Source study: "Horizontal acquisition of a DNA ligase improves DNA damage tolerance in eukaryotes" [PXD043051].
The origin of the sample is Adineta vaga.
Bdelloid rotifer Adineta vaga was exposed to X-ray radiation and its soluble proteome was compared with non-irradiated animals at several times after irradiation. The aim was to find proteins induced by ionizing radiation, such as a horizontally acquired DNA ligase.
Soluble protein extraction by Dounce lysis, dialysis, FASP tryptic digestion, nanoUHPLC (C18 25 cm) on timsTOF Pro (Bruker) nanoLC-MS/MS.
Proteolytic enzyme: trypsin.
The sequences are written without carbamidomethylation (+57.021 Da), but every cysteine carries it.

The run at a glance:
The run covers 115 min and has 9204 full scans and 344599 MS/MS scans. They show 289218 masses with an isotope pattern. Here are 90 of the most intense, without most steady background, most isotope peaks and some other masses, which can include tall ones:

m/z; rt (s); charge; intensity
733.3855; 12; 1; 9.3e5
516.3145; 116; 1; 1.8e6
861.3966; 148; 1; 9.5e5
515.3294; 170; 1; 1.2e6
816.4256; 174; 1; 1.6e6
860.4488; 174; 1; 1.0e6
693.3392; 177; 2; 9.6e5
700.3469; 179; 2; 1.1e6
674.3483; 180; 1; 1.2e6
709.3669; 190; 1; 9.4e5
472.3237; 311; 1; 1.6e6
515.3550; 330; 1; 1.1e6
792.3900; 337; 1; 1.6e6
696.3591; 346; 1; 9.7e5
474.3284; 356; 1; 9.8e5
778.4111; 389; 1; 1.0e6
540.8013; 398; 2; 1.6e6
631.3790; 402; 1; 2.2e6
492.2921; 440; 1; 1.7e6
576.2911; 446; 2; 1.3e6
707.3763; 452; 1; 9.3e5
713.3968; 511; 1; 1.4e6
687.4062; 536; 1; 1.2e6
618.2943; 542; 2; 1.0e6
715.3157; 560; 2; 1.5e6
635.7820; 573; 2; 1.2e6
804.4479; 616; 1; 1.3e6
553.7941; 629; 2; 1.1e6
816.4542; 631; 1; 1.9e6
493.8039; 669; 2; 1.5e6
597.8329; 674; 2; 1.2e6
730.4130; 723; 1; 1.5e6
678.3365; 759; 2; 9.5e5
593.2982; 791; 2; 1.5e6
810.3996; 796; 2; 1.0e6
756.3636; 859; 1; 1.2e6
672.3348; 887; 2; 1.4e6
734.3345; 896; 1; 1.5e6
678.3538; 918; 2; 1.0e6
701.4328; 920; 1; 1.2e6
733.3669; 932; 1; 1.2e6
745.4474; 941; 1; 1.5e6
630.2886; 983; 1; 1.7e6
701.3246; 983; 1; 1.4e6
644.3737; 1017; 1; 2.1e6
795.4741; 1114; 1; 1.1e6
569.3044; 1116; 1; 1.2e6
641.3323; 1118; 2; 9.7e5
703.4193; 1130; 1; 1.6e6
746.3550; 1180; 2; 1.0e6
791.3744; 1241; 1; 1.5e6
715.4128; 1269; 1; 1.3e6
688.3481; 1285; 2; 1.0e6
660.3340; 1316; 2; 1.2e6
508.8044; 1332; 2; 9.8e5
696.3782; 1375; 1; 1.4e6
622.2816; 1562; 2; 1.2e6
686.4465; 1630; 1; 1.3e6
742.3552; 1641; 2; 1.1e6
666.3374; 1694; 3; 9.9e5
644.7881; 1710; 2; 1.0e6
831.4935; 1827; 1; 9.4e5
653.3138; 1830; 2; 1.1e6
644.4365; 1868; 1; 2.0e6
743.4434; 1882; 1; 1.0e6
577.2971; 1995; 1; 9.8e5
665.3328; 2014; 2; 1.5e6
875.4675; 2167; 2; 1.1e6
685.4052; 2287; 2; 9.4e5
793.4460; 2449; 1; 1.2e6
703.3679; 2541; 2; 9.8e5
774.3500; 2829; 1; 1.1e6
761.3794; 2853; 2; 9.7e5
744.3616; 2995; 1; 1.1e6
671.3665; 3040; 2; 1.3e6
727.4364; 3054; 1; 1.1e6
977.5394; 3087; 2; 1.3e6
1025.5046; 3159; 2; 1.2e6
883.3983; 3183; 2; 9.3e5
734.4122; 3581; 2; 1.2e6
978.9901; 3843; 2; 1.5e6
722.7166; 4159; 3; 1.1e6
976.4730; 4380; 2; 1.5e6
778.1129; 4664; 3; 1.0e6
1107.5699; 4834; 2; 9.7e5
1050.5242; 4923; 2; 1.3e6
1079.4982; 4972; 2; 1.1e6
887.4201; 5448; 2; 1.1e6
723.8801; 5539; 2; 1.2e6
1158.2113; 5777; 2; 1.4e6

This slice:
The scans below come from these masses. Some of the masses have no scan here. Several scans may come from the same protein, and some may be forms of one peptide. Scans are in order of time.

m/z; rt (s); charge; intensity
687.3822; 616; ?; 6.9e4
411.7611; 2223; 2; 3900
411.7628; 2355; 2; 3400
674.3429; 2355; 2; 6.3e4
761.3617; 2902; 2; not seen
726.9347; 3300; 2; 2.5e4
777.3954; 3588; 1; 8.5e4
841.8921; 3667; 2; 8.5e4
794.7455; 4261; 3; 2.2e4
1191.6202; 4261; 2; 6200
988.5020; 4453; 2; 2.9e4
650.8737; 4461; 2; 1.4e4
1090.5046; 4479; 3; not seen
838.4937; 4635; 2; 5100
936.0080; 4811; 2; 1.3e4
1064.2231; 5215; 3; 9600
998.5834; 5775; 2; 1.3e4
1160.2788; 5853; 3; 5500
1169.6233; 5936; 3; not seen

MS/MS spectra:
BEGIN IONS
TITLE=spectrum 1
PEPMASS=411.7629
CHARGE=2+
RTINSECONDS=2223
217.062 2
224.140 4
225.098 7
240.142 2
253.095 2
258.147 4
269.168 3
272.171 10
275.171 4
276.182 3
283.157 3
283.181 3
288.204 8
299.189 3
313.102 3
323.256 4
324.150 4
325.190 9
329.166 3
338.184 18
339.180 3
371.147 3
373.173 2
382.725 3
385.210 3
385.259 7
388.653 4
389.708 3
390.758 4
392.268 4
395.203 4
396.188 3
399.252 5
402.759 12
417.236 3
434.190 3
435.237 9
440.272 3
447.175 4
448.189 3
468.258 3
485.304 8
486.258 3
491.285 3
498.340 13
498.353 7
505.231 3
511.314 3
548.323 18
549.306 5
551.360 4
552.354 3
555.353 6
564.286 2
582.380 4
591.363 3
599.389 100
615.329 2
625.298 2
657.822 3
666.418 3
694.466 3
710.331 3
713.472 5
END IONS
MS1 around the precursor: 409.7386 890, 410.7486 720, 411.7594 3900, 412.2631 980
Annotated peaks: no assignments
Likeliest peptide: unidentified

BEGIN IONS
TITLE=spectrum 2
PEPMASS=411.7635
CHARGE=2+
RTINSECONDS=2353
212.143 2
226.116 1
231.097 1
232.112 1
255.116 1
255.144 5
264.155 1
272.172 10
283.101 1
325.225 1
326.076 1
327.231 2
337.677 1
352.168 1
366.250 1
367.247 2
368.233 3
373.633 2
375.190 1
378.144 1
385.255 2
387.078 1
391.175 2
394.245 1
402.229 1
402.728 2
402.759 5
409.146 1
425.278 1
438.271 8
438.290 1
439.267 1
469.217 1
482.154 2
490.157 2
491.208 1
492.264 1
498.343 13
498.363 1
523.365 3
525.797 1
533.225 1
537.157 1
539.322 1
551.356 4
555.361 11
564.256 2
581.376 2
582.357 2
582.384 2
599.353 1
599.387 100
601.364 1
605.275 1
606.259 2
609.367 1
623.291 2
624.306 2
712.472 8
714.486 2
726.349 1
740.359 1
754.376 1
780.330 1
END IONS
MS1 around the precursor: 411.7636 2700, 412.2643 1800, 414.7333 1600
Annotated peaks: no assignments
Likeliest peptide: no peptide assigned

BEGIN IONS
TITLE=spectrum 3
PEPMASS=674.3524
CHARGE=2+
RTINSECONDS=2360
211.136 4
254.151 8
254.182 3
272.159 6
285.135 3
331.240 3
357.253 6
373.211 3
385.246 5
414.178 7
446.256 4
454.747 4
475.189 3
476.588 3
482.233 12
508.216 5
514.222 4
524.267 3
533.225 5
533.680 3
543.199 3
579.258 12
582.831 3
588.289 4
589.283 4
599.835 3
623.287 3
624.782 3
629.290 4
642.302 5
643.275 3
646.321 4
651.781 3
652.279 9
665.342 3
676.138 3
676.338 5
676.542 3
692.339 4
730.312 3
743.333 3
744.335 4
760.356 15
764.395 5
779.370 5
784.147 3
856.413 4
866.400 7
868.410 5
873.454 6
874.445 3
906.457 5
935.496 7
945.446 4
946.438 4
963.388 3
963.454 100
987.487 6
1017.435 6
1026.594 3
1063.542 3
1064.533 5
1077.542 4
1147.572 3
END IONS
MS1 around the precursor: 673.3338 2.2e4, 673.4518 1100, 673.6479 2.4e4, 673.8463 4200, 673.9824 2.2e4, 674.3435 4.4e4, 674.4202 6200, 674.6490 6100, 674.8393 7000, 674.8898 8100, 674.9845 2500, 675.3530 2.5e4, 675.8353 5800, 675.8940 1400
Annotated peaks:
mz,ion
508.216,y4
579.258,y5 +A
692.339,y6 +L
779.370,y7 +S
866.400,y8 +S
963.454,y9 +P
482.233,y9 2+
1147.572,y11 +AI
272.159,b3 +LSA
385.246,b4 +I
945.446,y9-H2O
946.438,y9-NH3
254.151,b3-H2O
665.342,precursor-H2O 2+
Likeliest peptide: LSAIPSSLANCSK, 0.99
Source protein: a variant or close relative of Leucine-rich repeat protein soc-2 homolog (EDS130_LOCUS14594, A0A814GE47, Adineta ricciae)

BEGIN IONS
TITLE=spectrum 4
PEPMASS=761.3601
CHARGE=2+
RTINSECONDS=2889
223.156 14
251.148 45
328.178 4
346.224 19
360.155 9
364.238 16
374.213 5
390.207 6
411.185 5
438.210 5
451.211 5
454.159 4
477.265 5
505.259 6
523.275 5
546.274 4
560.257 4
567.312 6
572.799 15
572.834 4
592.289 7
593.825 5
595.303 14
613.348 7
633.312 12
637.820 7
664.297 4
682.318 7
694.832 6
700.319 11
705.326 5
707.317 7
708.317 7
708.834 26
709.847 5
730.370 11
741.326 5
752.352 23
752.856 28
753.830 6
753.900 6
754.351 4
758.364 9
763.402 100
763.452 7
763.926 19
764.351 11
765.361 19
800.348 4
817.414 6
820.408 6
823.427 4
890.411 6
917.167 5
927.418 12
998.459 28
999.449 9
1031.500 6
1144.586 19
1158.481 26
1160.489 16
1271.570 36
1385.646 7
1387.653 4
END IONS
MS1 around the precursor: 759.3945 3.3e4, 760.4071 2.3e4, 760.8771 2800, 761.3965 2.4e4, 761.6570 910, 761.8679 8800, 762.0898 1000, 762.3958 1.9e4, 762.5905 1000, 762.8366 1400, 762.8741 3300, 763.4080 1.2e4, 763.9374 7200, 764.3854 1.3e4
Annotated peaks:
mz,ion
505.259,y4
633.312,y5 +Q
764.351,y6 +M
927.418,y7 +Y
998.459,y8 +A
1158.481,y9 +C
1271.570,y10 +L
251.148,b2 +HL
364.238,b3 +L
595.303,b5 +CA
758.364,b6 +Y
346.224,b3-H2O
999.449,b8-H2O
223.156,a2
567.312,a5
730.370,a6
752.352,precursor-H2O 2+
752.856,precursor-NH3 2+
Likeliest peptide: HLLCAYMQGLCR, 0.99
Source protein: Uncharacterized protein (OXD698_LOCUS28798, A0A819MWR3, Adineta steineri)

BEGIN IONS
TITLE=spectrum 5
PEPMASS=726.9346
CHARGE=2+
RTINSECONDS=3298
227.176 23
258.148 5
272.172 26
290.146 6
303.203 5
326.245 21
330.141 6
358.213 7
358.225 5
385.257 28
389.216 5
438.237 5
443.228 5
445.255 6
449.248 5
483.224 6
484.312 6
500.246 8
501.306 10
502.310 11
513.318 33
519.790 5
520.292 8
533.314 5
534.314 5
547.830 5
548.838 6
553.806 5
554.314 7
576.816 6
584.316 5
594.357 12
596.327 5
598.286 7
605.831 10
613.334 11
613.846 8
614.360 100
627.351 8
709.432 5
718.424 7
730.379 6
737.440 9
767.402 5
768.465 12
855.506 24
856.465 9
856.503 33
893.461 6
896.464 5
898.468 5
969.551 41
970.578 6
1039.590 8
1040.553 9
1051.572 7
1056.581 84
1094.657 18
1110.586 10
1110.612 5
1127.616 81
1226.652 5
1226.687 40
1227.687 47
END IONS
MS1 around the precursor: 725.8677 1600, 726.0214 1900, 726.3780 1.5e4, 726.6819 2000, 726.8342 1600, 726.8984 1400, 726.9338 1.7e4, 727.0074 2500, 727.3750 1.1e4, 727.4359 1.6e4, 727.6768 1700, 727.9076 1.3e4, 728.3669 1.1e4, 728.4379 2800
Annotated peaks:
mz,ion
272.172,y2 +PR
385.257,y3 +L
513.318,y4 +Q
614.360,y5 +T
855.506,y7 +QL
969.551,y8 +N
1056.581,y9 +S
1127.616,y10 +A
1226.687,y11 +V
613.846,y11 2+
227.176,b2 +LI
326.245,b3 +V
484.312,b5 +AS
709.432,y6-H2O
519.790,y9-H2O 2+
1110.586,y10-NH3
1051.572,b10-NH3
718.424,precursor-NH3 2+
330.141,int(SNQ)
443.228,int(SNQL)
1227.687,y11 M+1
Likeliest peptide: LIVASNQLTQLPR, 0.99
Source protein: Leucine-rich repeat protein soc-2 homolog (EDS130_LOCUS14594, A0A814GE47, Adineta ricciae)

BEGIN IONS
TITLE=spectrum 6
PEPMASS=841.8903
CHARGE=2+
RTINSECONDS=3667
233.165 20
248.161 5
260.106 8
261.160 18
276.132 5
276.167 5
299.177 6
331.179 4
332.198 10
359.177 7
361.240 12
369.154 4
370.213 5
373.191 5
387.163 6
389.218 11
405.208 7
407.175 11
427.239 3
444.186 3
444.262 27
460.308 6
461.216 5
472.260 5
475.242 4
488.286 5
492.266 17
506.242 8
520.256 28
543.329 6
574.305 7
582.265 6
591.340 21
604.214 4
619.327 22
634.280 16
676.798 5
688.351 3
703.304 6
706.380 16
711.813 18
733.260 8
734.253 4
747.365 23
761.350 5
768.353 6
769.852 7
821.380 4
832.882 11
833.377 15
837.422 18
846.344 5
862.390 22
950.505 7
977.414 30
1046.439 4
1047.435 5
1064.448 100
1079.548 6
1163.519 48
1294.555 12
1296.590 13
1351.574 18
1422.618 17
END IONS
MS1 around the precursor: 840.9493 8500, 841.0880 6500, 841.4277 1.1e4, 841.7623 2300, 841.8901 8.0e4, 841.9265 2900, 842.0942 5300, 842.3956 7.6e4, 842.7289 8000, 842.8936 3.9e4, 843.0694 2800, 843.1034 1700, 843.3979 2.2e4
Annotated peaks:
mz,ion
248.161,y2 +TK
361.240,y3 +I
460.308,y4 +V
706.380,y6 +DM
837.422,y7 +M
950.505,y8 +I
1079.548,y9 +E
1296.590,y11 +GC
769.852,y14 2+ +GGQ
387.163,b5
444.186,b6 +G
604.214,b7 +C
733.260,b8 +E
846.344,b9 +I
761.350,y14-NH3 2+
369.154,b5-H2O
832.882,precursor-H2O 2+
833.377,precursor-NH3 2+
Likeliest peptide: SGGGQGCEIMDMVITK, 0.90
Source protein: Uncharacterized protein (OXD698_LOCUS28798, A0A819MWR3, Adineta steineri)

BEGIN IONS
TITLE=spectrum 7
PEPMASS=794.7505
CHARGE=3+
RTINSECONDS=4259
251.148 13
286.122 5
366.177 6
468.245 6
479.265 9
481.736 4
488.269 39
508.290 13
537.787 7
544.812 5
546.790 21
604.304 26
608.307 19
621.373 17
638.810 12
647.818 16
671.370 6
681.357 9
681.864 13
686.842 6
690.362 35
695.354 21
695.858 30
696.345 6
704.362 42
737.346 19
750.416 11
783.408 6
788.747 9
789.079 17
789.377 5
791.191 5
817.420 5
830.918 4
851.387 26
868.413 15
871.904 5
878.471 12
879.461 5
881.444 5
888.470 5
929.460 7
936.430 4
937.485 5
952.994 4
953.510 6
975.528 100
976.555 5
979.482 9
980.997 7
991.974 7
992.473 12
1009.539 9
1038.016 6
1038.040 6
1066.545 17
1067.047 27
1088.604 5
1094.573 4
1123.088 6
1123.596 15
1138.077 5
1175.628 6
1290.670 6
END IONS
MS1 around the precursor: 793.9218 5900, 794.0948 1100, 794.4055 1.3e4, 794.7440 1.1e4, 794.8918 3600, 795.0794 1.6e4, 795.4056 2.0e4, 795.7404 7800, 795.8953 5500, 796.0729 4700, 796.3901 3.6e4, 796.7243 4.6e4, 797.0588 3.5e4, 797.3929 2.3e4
Annotated peaks:
mz,ion
508.290,y4
621.373,y5 +I
750.416,y6 +E
878.471,y7 +Q
975.528,y8 +P
488.269,y8 2+
1088.604,y9 +L
544.812,y9 2+
1175.628,y10 +S
1290.670,y11 +D
1066.545,y18 2+
1123.088,y19 2+ +L
251.148,b2 +HL
366.177,b3 +D
479.265,b4 +L
608.307,b5 +E
737.346,b6 +E
851.387,b7 +N
979.482,b8 +K
546.790,b9 2+ +L
604.304,b10 2+ +D
647.818,b11 2+ +S
704.362,b12 2+ +L
881.444,b15 2+ +PQE
879.461,y15-NH3 2+
481.736,b8-NH3 2+
537.787,b9-H2O 2+
638.810,b11-H2O 2+
695.354,b12-H2O 2+
695.858,b12-NH3 2+
929.460,b16-NH3 2+
788.747,precursor-H2O 3+
789.079,precursor-NH3 3+
468.245,int(LPQE)
1067.047,y18 2+ M+1
1123.596,y19 2+ M+1
Likeliest peptide: HLDLEENKLDSLPQEIGYLR, 0.99
Source protein: Leucine-rich repeat protein soc-2 homolog (EDS130_LOCUS14594, A0A814GE47, Adineta ricciae)

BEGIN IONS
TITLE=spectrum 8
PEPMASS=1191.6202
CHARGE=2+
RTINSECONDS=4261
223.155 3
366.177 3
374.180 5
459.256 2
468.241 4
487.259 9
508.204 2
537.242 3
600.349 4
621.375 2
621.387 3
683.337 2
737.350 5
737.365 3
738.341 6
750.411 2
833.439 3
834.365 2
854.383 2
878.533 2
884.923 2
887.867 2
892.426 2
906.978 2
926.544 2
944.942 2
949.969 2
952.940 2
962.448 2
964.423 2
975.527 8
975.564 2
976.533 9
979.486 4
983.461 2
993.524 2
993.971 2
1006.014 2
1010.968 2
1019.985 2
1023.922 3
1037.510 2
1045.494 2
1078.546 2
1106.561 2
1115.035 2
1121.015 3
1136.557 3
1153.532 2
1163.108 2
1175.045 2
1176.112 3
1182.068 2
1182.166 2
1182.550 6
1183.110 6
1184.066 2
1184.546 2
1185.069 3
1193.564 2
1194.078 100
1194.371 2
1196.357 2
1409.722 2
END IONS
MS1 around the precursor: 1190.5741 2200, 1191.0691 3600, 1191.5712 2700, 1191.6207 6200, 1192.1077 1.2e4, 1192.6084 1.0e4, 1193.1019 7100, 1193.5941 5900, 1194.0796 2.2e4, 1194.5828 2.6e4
Same neutral mass as scan 7, at another charge and at about the same time. The peaks in common include that scan's b3, b6, b8, y5, y6 and y8.
Annotated peaks:
mz,ion
621.375,y5
750.411,y6 +E
975.527,y8 +PQ
366.177,b3 +HLD
737.350,b6 +LEE
979.486,b8 +NK
834.365,b7-NH3
962.448,b8-NH3
223.155,a2
1183.110,precursor-NH3 2+
976.533,y8 M+1
Likeliest peptide: HLDLEENKLDSLPQEIGYLR, 0.90
Source protein: Leucine-rich repeat protein soc-2 homolog (EDS130_LOCUS14594, A0A814GE47, Adineta ricciae)

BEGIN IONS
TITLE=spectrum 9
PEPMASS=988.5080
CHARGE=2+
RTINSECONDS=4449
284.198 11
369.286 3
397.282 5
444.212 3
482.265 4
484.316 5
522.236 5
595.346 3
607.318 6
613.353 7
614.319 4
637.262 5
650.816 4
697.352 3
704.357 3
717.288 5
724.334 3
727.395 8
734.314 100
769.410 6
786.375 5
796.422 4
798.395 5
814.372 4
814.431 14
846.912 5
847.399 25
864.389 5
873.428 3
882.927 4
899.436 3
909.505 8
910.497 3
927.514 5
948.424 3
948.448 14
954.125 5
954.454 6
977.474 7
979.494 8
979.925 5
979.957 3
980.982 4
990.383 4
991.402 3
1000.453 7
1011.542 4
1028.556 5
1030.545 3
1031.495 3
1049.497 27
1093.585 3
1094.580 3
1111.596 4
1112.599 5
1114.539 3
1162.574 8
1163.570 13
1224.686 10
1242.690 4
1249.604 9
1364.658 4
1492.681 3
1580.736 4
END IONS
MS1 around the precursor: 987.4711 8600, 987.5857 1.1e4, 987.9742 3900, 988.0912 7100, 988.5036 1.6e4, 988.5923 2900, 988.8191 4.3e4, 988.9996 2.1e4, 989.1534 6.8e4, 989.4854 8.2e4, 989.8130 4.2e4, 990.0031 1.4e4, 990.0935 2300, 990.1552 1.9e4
Annotated peaks:
mz,ion
522.236,y4
637.262,y5 +D
734.314,y6 +P
847.399,y7 +L
948.448,y8 +T
1049.497,y9 +T
1162.574,y10 +L
1249.604,y11 +S
1492.681,y13 +EN
846.912,y15 2+ +LS
284.198,b3 +VLA
397.282,b4 +L
484.316,b5 +S
613.353,b6 +E
727.395,b7 +N
814.431,b8 +S
927.514,b9 +L
1028.556,b10 +T
1242.690,b12 +TL
717.288,y6-NH3
1031.495,y9-H2O
873.428,y16-H2O 2+
595.346,b6-H2O
796.422,b8-H2O
909.505,b9-H2O
910.497,b9-NH3
1011.542,b10-NH3
1111.596,b11-H2O
1112.599,b11-NH3
1224.686,b12-H2O
369.286,a4
979.494,precursor-H2O 2+
444.212,int(LSEN)
Likeliest peptide: VLALSENSLTTLPDTMDR, 0.99
Source protein: Leucine-rich repeat protein soc-2 homolog (EDS130_LOCUS14594, A0A814GE47, Adineta ricciae)

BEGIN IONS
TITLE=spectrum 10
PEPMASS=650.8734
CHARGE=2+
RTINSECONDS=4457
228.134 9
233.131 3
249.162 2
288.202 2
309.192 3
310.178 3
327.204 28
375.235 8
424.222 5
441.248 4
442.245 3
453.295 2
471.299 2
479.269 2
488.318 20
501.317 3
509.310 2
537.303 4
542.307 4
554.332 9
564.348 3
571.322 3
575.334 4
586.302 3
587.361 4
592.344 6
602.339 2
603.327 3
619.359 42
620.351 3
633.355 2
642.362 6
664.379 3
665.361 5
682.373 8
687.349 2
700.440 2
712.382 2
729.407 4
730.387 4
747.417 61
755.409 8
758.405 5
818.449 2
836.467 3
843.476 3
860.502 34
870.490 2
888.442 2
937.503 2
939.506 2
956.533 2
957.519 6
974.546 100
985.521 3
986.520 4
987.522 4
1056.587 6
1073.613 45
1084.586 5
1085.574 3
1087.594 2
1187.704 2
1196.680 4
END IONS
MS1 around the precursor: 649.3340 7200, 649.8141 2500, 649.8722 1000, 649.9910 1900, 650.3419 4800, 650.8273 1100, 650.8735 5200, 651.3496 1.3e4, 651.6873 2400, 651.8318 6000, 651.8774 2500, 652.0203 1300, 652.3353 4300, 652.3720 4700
Annotated peaks:
mz,ion
288.202,y2 +LR
375.235,y3 +S
488.318,y4 +L
619.359,y5 +M
310.178,y5 2+
747.417,y6 +Q
860.502,y7 +L
974.546,y8 +N
1073.613,y9 +V
537.303,y9 2+
228.134,b2 +NL
327.204,b3 +V
441.248,b4 +N
554.332,b5 +L
471.299,y4-NH3
602.339,y5-NH3
729.407,y6-H2O
730.387,y6-NH3
843.476,y7-NH3
956.533,y8-H2O
957.519,y8-NH3
479.269,y8-NH3 2+
1056.587,y9-NH3
309.192,b3-H2O
424.222,b4-NH3
664.379,b6-H2O
665.361,b6-NH3
642.362,precursor-NH3 2+
Likeliest peptide: NLVNLQMLSLR, 0.99
Source protein: Leucine-rich repeat protein soc-2 homolog (EDS130_LOCUS14594, A0A814GE47, Adineta ricciae)

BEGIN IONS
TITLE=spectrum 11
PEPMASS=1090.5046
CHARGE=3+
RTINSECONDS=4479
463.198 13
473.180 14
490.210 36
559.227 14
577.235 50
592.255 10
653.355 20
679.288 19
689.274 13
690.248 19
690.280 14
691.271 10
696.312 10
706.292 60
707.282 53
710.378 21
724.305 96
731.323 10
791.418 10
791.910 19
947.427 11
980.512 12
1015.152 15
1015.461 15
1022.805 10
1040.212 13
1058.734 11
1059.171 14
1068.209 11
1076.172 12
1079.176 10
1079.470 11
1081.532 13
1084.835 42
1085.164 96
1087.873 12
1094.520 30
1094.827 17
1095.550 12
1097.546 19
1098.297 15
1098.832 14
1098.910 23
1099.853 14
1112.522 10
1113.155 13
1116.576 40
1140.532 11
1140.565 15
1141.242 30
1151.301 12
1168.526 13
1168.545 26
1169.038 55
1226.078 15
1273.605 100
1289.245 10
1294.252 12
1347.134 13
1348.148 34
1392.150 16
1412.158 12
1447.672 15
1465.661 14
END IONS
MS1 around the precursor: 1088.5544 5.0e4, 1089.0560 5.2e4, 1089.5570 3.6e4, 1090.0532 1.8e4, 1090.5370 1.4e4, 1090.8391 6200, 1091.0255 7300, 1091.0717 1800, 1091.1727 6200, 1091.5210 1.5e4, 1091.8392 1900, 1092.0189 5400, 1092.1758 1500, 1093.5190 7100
Annotated peaks:
mz,ion
731.323,y12 2+
1168.545,y21 2+
1273.605,y23 2+ +PL
1347.134,y24 2+ +F
1447.672,y26 2+ +NS
490.210,b4
577.235,b5 +S
724.305,b6 +F
473.180,b4-NH3
559.227,b5-H2O
706.292,b6-H2O
707.282,b6-NH3
696.312,a6
1084.835,precursor-NH3 3+
1085.164,precursor-NH3 3+ M+1
1169.038,y21 2+ M+1
Likeliest peptide: NNFNSFPLGGPTQFTSVHSINMECNTIDK, 0.60
Source protein: Leucine-rich repeat protein soc-2 homolog (EDS130_LOCUS14594, A0A814GE47, Adineta ricciae), if the peptide is right

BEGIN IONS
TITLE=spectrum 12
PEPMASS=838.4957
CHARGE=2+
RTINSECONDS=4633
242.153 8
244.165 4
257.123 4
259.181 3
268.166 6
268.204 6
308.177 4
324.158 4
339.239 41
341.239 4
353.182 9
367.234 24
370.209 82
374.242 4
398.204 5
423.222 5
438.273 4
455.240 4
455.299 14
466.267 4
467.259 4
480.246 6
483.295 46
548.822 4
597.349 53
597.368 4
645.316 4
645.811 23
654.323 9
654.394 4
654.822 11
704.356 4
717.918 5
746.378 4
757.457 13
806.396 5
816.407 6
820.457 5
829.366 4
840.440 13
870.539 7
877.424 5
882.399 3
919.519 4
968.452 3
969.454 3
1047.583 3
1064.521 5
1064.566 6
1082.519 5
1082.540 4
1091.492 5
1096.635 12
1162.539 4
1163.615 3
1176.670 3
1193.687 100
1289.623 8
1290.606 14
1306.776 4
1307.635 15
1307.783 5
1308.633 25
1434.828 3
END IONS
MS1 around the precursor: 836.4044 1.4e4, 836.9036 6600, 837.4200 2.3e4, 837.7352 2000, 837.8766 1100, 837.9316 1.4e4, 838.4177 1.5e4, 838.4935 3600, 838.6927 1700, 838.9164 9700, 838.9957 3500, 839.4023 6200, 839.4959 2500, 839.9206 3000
Annotated peaks:
mz,ion
374.242,y3 +NLK
757.457,y7
870.539,y8 +I
1096.635,y10 +PE
548.822,y10 2+
1193.687,y11 +P
597.349,y11 2+
1306.776,y12 +L
1434.828,y13 +Q
717.918,y13 2+
242.153,b2 +IQ
370.209,b3 +Q
483.295,b4 +L
919.519,b8
455.299,y4-H2O
1176.670,y11-NH3
353.182,b3-NH3
466.267,b4-NH3
257.123,int(QQ)
324.158,int(PPE)
467.259,int(QQLP)
1307.783,y12 M+1
Likeliest peptide: IQQLPPEIGNLVNLK, 0.99
Source protein: Leucine-rich repeat protein soc-2 homolog (EDS130_LOCUS14594, A0A814GE47, Adineta ricciae)

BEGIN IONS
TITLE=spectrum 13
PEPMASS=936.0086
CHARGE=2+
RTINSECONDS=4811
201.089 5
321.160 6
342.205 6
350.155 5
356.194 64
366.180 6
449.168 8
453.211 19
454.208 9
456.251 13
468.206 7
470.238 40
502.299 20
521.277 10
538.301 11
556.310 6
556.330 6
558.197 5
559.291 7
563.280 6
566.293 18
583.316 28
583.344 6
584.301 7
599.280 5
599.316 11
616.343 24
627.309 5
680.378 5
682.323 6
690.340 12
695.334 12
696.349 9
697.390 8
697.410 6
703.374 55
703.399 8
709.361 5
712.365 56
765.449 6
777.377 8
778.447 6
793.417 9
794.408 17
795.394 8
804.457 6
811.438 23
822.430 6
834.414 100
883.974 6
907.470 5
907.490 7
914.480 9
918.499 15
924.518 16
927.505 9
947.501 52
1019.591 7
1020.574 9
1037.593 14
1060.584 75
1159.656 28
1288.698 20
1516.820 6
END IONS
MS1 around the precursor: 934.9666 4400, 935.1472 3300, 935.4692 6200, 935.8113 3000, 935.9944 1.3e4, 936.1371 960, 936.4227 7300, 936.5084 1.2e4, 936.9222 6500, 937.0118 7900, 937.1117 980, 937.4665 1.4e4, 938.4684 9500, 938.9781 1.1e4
Annotated peaks:
mz,ion
502.299,y4
616.343,y5 +N
703.374,y6 +S
834.414,y7 +M
947.501,y8 +I
1060.584,y9 +L
1159.656,y10 +V
1288.698,y11 +E
356.194,b3 +NLQ
470.238,b4 +N
583.316,b5 +L
712.365,b6 +E
811.438,b7 +V
924.518,b8 +L
1037.593,b9 +I
599.316,y5-NH3
453.211,b4-NH3
566.293,b5-NH3
695.334,b6-NH3
793.417,b7-H2O
794.408,b7-NH3
907.490,b8-NH3
1019.591,b9-H2O
1020.574,b9-NH3
927.505,precursor-NH3 2+
342.205,int(LEV)
Likeliest peptide: NLQNLEVLIMSNNQLK, 0.99
Source protein: Leucine-rich repeat protein soc-2 homolog (EDS130_LOCUS14594, A0A814GE47, Adineta ricciae)

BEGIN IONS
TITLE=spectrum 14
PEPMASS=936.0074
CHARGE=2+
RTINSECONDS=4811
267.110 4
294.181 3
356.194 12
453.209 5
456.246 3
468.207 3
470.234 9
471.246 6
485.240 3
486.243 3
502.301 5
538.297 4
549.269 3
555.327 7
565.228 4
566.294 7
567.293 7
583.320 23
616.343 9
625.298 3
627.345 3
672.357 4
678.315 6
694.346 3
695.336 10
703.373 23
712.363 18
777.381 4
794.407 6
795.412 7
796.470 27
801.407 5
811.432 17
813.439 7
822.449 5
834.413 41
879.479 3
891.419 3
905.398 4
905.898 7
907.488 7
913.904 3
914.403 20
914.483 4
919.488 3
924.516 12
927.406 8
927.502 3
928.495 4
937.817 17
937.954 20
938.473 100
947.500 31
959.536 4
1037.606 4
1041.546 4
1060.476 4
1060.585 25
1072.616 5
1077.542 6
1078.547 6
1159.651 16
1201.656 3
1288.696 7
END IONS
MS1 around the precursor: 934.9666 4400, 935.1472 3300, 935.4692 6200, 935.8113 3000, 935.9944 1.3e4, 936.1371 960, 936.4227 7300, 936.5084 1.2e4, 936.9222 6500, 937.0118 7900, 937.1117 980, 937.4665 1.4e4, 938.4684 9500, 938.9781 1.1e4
The same precursor as scan 13 and at about the same time. The peaks in common include scan 13's y4, y5, y6, y7, y8, y9, y10 and y11.
Annotated peaks:
mz,ion
502.301,y4
616.343,y5 +N
703.373,y6 +S
834.413,y7 +M
947.500,y8 +I
1060.585,y9 +L
1159.651,y10 +V
1288.696,y11 +E
822.449,y14 2+ +QNL
356.194,b3 +NLQ
470.234,b4 +N
583.320,b5 +L
712.363,b6 +E
811.432,b7 +V
924.516,b8 +L
1037.606,b9 +I
813.439,y14-H2O 2+
453.209,b4-NH3
566.294,b5-NH3
694.346,b6-H2O
695.336,b6-NH3
794.407,b7-NH3
907.488,b8-NH3
555.327,a5
927.502,precursor-NH3 2+
456.246,int(NLEV)
485.240,int(QNLE)
Likeliest peptide: NLQNLEVLIMSNNQLK, 0.99
Source protein: Leucine-rich repeat protein soc-2 homolog (EDS130_LOCUS14594, A0A814GE47, Adineta ricciae)

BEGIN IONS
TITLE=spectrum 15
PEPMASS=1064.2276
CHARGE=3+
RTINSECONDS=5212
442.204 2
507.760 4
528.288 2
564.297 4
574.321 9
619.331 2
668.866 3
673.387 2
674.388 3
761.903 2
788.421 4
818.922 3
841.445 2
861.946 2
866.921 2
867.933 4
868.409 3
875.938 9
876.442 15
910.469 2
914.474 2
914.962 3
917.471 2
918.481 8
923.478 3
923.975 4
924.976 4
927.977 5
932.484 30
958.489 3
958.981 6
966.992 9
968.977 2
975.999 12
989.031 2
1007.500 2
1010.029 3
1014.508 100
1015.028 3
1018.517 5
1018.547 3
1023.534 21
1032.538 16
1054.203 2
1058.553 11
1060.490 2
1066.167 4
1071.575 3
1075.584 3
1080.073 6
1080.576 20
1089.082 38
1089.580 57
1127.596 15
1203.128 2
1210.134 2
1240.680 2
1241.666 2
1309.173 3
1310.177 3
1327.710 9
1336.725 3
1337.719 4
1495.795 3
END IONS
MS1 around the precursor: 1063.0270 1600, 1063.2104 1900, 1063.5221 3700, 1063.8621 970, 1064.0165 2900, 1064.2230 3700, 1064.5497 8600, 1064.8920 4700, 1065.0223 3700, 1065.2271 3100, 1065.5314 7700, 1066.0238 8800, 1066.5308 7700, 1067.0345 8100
Annotated peaks:
mz,ion
574.321,y5
673.387,y6 +V
788.421,y7 +D
917.471,y8 +E
1014.508,y9 +P
507.760,y9 2+
1127.596,y10 +L
564.297,y10 2+
1240.680,y11 +L
1327.710,y12 +S
927.977,y17 2+
1210.134,y22 2+
1495.795,y28 2+
619.331,b12 2+
1336.725,b13 +V
668.866,b13 2+
761.903,b15 2+ +GE
818.922,b16 2+ +N
875.938,b17 2+ +N
932.484,b18 2+ +L
975.999,b19 2+ +S
1032.538,b20 2+ +L
1089.082,b21 2+ +L
1309.173,b25 2+
923.478,b18-H2O 2+
923.975,b18-NH3 2+
966.992,b19-H2O 2+
1023.534,b20-H2O 2+
1080.073,b21-H2O 2+
1080.576,b21-NH3 2+
1058.553,precursor-NH3 3+
876.442,b17 2+ M+1
1089.580,b21 2+ M+1
1337.719,b13 M+1
Likeliest peptide: SIGSLSNLTHLNVGENNLSLLPEDVGQLEK, 0.99
Source protein: Leucine-rich repeat protein soc-2 homolog (EDS130_LOCUS14594, A0A814GE47, Adineta ricciae)

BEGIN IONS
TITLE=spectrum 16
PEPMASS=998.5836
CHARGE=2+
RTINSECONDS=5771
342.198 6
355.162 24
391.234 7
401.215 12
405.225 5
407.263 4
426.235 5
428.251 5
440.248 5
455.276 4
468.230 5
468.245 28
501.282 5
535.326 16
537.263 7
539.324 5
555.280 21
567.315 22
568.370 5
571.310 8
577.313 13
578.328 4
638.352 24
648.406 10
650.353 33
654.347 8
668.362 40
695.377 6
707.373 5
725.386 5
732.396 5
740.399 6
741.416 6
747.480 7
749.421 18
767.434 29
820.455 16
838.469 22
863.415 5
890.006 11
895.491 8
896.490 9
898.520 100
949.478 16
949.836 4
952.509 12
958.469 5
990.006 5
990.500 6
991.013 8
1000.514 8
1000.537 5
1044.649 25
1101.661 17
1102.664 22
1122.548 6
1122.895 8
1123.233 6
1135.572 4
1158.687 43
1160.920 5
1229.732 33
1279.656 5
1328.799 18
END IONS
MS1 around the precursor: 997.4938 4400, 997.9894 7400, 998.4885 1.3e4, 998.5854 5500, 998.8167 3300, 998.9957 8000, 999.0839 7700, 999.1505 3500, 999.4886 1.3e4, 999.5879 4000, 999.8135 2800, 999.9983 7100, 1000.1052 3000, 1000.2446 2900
Annotated peaks:
mz,ion
407.263,y3 +FLK
535.326,y4 +Q
648.406,y5 +I
747.480,y6 +V
1044.649,y9 +PSL
1101.661,y10 +G
1158.687,y11 +G
1229.732,y12 +A
1328.799,y13 +V
898.520,y17 2+
426.235,b4
555.280,b5 +E
668.362,b6 +I
767.434,b7 +V
838.469,b8 +A
895.491,b9 +G
952.509,b10 +G
890.006,y17-NH3 2+
537.263,b5-H2O
650.353,b6-H2O
749.421,b7-H2O
820.455,b8-H2O
355.162,int(PQE)
468.245,int(LPQE)
567.315,int(PQEIV)
638.352,int(PQEIVA)
896.490,b9 M+1
1102.664,y10 M+1
Likeliest peptide: SLPQEIVAGGPSLVIQFLK, 0.99
Source protein: Leucine-rich repeat protein soc-2 homolog (EDS130_LOCUS14594, A0A814GE47, Adineta ricciae)

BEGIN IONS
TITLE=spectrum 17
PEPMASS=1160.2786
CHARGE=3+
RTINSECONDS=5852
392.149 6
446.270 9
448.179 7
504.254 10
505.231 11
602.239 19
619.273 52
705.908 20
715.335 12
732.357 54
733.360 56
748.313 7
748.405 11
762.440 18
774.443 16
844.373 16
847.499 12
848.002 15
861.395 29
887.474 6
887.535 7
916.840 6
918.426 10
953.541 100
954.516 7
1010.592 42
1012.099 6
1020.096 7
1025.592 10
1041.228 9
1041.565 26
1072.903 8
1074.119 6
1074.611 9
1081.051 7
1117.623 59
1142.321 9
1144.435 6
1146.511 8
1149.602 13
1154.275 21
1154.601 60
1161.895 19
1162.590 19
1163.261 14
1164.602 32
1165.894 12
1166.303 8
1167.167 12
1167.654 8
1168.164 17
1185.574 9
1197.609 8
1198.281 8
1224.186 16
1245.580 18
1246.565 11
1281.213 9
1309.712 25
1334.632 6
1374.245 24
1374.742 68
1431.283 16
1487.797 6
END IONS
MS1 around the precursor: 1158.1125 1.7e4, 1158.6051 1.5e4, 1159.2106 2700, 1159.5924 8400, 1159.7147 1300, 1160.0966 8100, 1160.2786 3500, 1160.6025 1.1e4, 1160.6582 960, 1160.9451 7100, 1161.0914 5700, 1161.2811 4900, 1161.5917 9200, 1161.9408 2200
Annotated peaks:
mz,ion
446.270,y4
774.443,y7 +NTI
887.535,y8 +L
705.908,y13 2+
762.440,y14 2+ +L
847.499,y16 2+ +GL
953.541,y18 2+ +PD
1074.119,y20 2+ +QL
1117.623,y21 2+ +S
1167.167,y22 2+ +V
1224.186,y23 2+ +N
1281.213,y24 2+ +N
1309.712,y25 2+ +G
1374.245,y26 2+ +E
1487.797,y28 2+ +NI
1041.228,y29 3+ +F
505.231,b4
619.273,b5 +N
732.357,b6 +I
861.395,b7 +E
918.426,b8 +G
1146.511,b10 +NN
1245.580,b11 +V
602.239,b5-NH3
715.335,b6-NH3
844.373,b7-NH3
1154.275,precursor-H2O 3+
1154.601,precursor-NH3 3+
392.149,int(DEF)
848.002,y16 2+ M+1
1041.565,y29 3+ M+1
1074.611,y20 2+ M+1
1374.742,y26 2+ M+1
Likeliest peptide: LDEFNIEGNNVSQLPDGLLSSLVHLNTISLAR, 0.99
Source protein: Leucine-rich repeat protein soc-2 homolog (EDS130_LOCUS14594, A0A814GE47, Adineta ricciae)

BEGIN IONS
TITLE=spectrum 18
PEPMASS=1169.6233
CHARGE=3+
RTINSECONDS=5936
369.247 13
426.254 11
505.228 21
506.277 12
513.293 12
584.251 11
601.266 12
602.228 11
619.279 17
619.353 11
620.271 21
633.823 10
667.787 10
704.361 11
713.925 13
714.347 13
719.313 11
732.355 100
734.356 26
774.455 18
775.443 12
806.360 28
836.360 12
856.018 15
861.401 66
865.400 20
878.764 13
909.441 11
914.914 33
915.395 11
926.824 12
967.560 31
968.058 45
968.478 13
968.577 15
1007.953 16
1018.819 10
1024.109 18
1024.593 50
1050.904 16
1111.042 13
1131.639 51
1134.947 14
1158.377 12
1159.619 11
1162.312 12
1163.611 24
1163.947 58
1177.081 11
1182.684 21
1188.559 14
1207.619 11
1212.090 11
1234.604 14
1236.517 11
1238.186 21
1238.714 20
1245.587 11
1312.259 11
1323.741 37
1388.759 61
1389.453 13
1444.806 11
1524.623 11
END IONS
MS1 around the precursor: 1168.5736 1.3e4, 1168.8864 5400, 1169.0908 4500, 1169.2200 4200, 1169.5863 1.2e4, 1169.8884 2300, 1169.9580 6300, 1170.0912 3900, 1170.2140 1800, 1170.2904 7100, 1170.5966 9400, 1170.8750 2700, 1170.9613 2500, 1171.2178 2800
Annotated peaks:
mz,ion
774.455,y7
1024.593,y9 +HL
967.560,y18 2+
1024.109,y19 2+ +L
1131.639,y21 2+ +SQ
1238.186,y23 2+ +NV
1323.741,y25 2+ +GN
1444.806,y27 2+ +IE
505.228,b4
619.279,b5 +N
732.355,b6 +I
861.401,b7 +E
1245.587,b11
601.266,b5-H2O
714.347,b6-H2O
704.361,a6
1163.611,precursor-H2O 3+
1163.947,precursor-NH3 3+
968.058,y18 2+ M+1
Likeliest peptide: LDEFNIEGNNVSQLPEGLLSSLIHLNTISLAR, 0.90
Source protein: a variant or close relative of Leucine-rich repeat protein soc-2 homolog (EDS130_LOCUS14594, A0A814GE47, Adineta ricciae)

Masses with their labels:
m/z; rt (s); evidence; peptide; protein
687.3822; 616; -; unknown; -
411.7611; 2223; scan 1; unknown; -
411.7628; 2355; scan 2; unknown; -
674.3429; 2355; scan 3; LSAIPSSLANCSK; a variant or close relative of Leucine-rich repeat protein soc-2 homolog (A0A814GE47)
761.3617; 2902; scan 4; HLLCAYMQGLCR; Uncharacterized protein (A0A819MWR3)
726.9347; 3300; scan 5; LIVASNQLTQLPR; Leucine-rich repeat protein soc-2 homolog (A0A814GE47)
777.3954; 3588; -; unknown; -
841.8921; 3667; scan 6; SGGGQGCEIMDMVITK; Uncharacterized protein (A0A819MWR3)
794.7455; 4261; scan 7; HLDLEENKLDSLPQEIGYLR; Leucine-rich repeat protein soc-2 homolog (A0A814GE47)
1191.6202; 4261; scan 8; HLDLEENKLDSLPQEIGYLR; Leucine-rich repeat protein soc-2 homolog (A0A814GE47)
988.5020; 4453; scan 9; VLALSENSLTTLPDTMDR; Leucine-rich repeat protein soc-2 homolog (A0A814GE47)
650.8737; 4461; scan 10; NLVNLQMLSLR; Leucine-rich repeat protein soc-2 homolog (A0A814GE47)
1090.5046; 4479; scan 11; NNFNSFPLGGPTQFTSVHSINMECNTIDK (uncertain); Leucine-rich repeat protein soc-2 homolog (A0A814GE47), if the peptide is right
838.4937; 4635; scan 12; IQQLPPEIGNLVNLK; Leucine-rich repeat protein soc-2 homolog (A0A814GE47)
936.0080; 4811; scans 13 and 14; NLQNLEVLIMSNNQLK; Leucine-rich repeat protein soc-2 homolog (A0A814GE47)
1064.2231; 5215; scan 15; SIGSLSNLTHLNVGENNLSLLPEDVGQLEK; Leucine-rich repeat protein soc-2 homolog (A0A814GE47)
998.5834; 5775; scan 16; SLPQEIVAGGPSLVIQFLK; Leucine-rich repeat protein soc-2 homolog (A0A814GE47)
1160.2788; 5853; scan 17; LDEFNIEGNNVSQLPDGLLSSLVHLNTISLAR; Leucine-rich repeat protein soc-2 homolog (A0A814GE47)
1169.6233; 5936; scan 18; LDEFNIEGNNVSQLPEGLLSSLIHLNTISLAR; a variant or close relative of Leucine-rich repeat protein soc-2 homolog (A0A814GE47)

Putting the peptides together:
- Scans 3, 5, 7, 8, 9, 10, 12, 13, 14, 15, 16, 17 and 18: 11 peptides of Leucine-rich repeat protein soc-2 homolog (EDS130_LOCUS14594, A0A814GE47, Adineta ricciae) or of its close relatives. Scan 11 may belong here too.
- Scans 4 and 6: 2 peptides of Uncharacterized protein (OXD698_LOCUS28798, A0A819MWR3, Adineta steineri). These scans cover residues 415-430 and 434-445 of its 451 residues.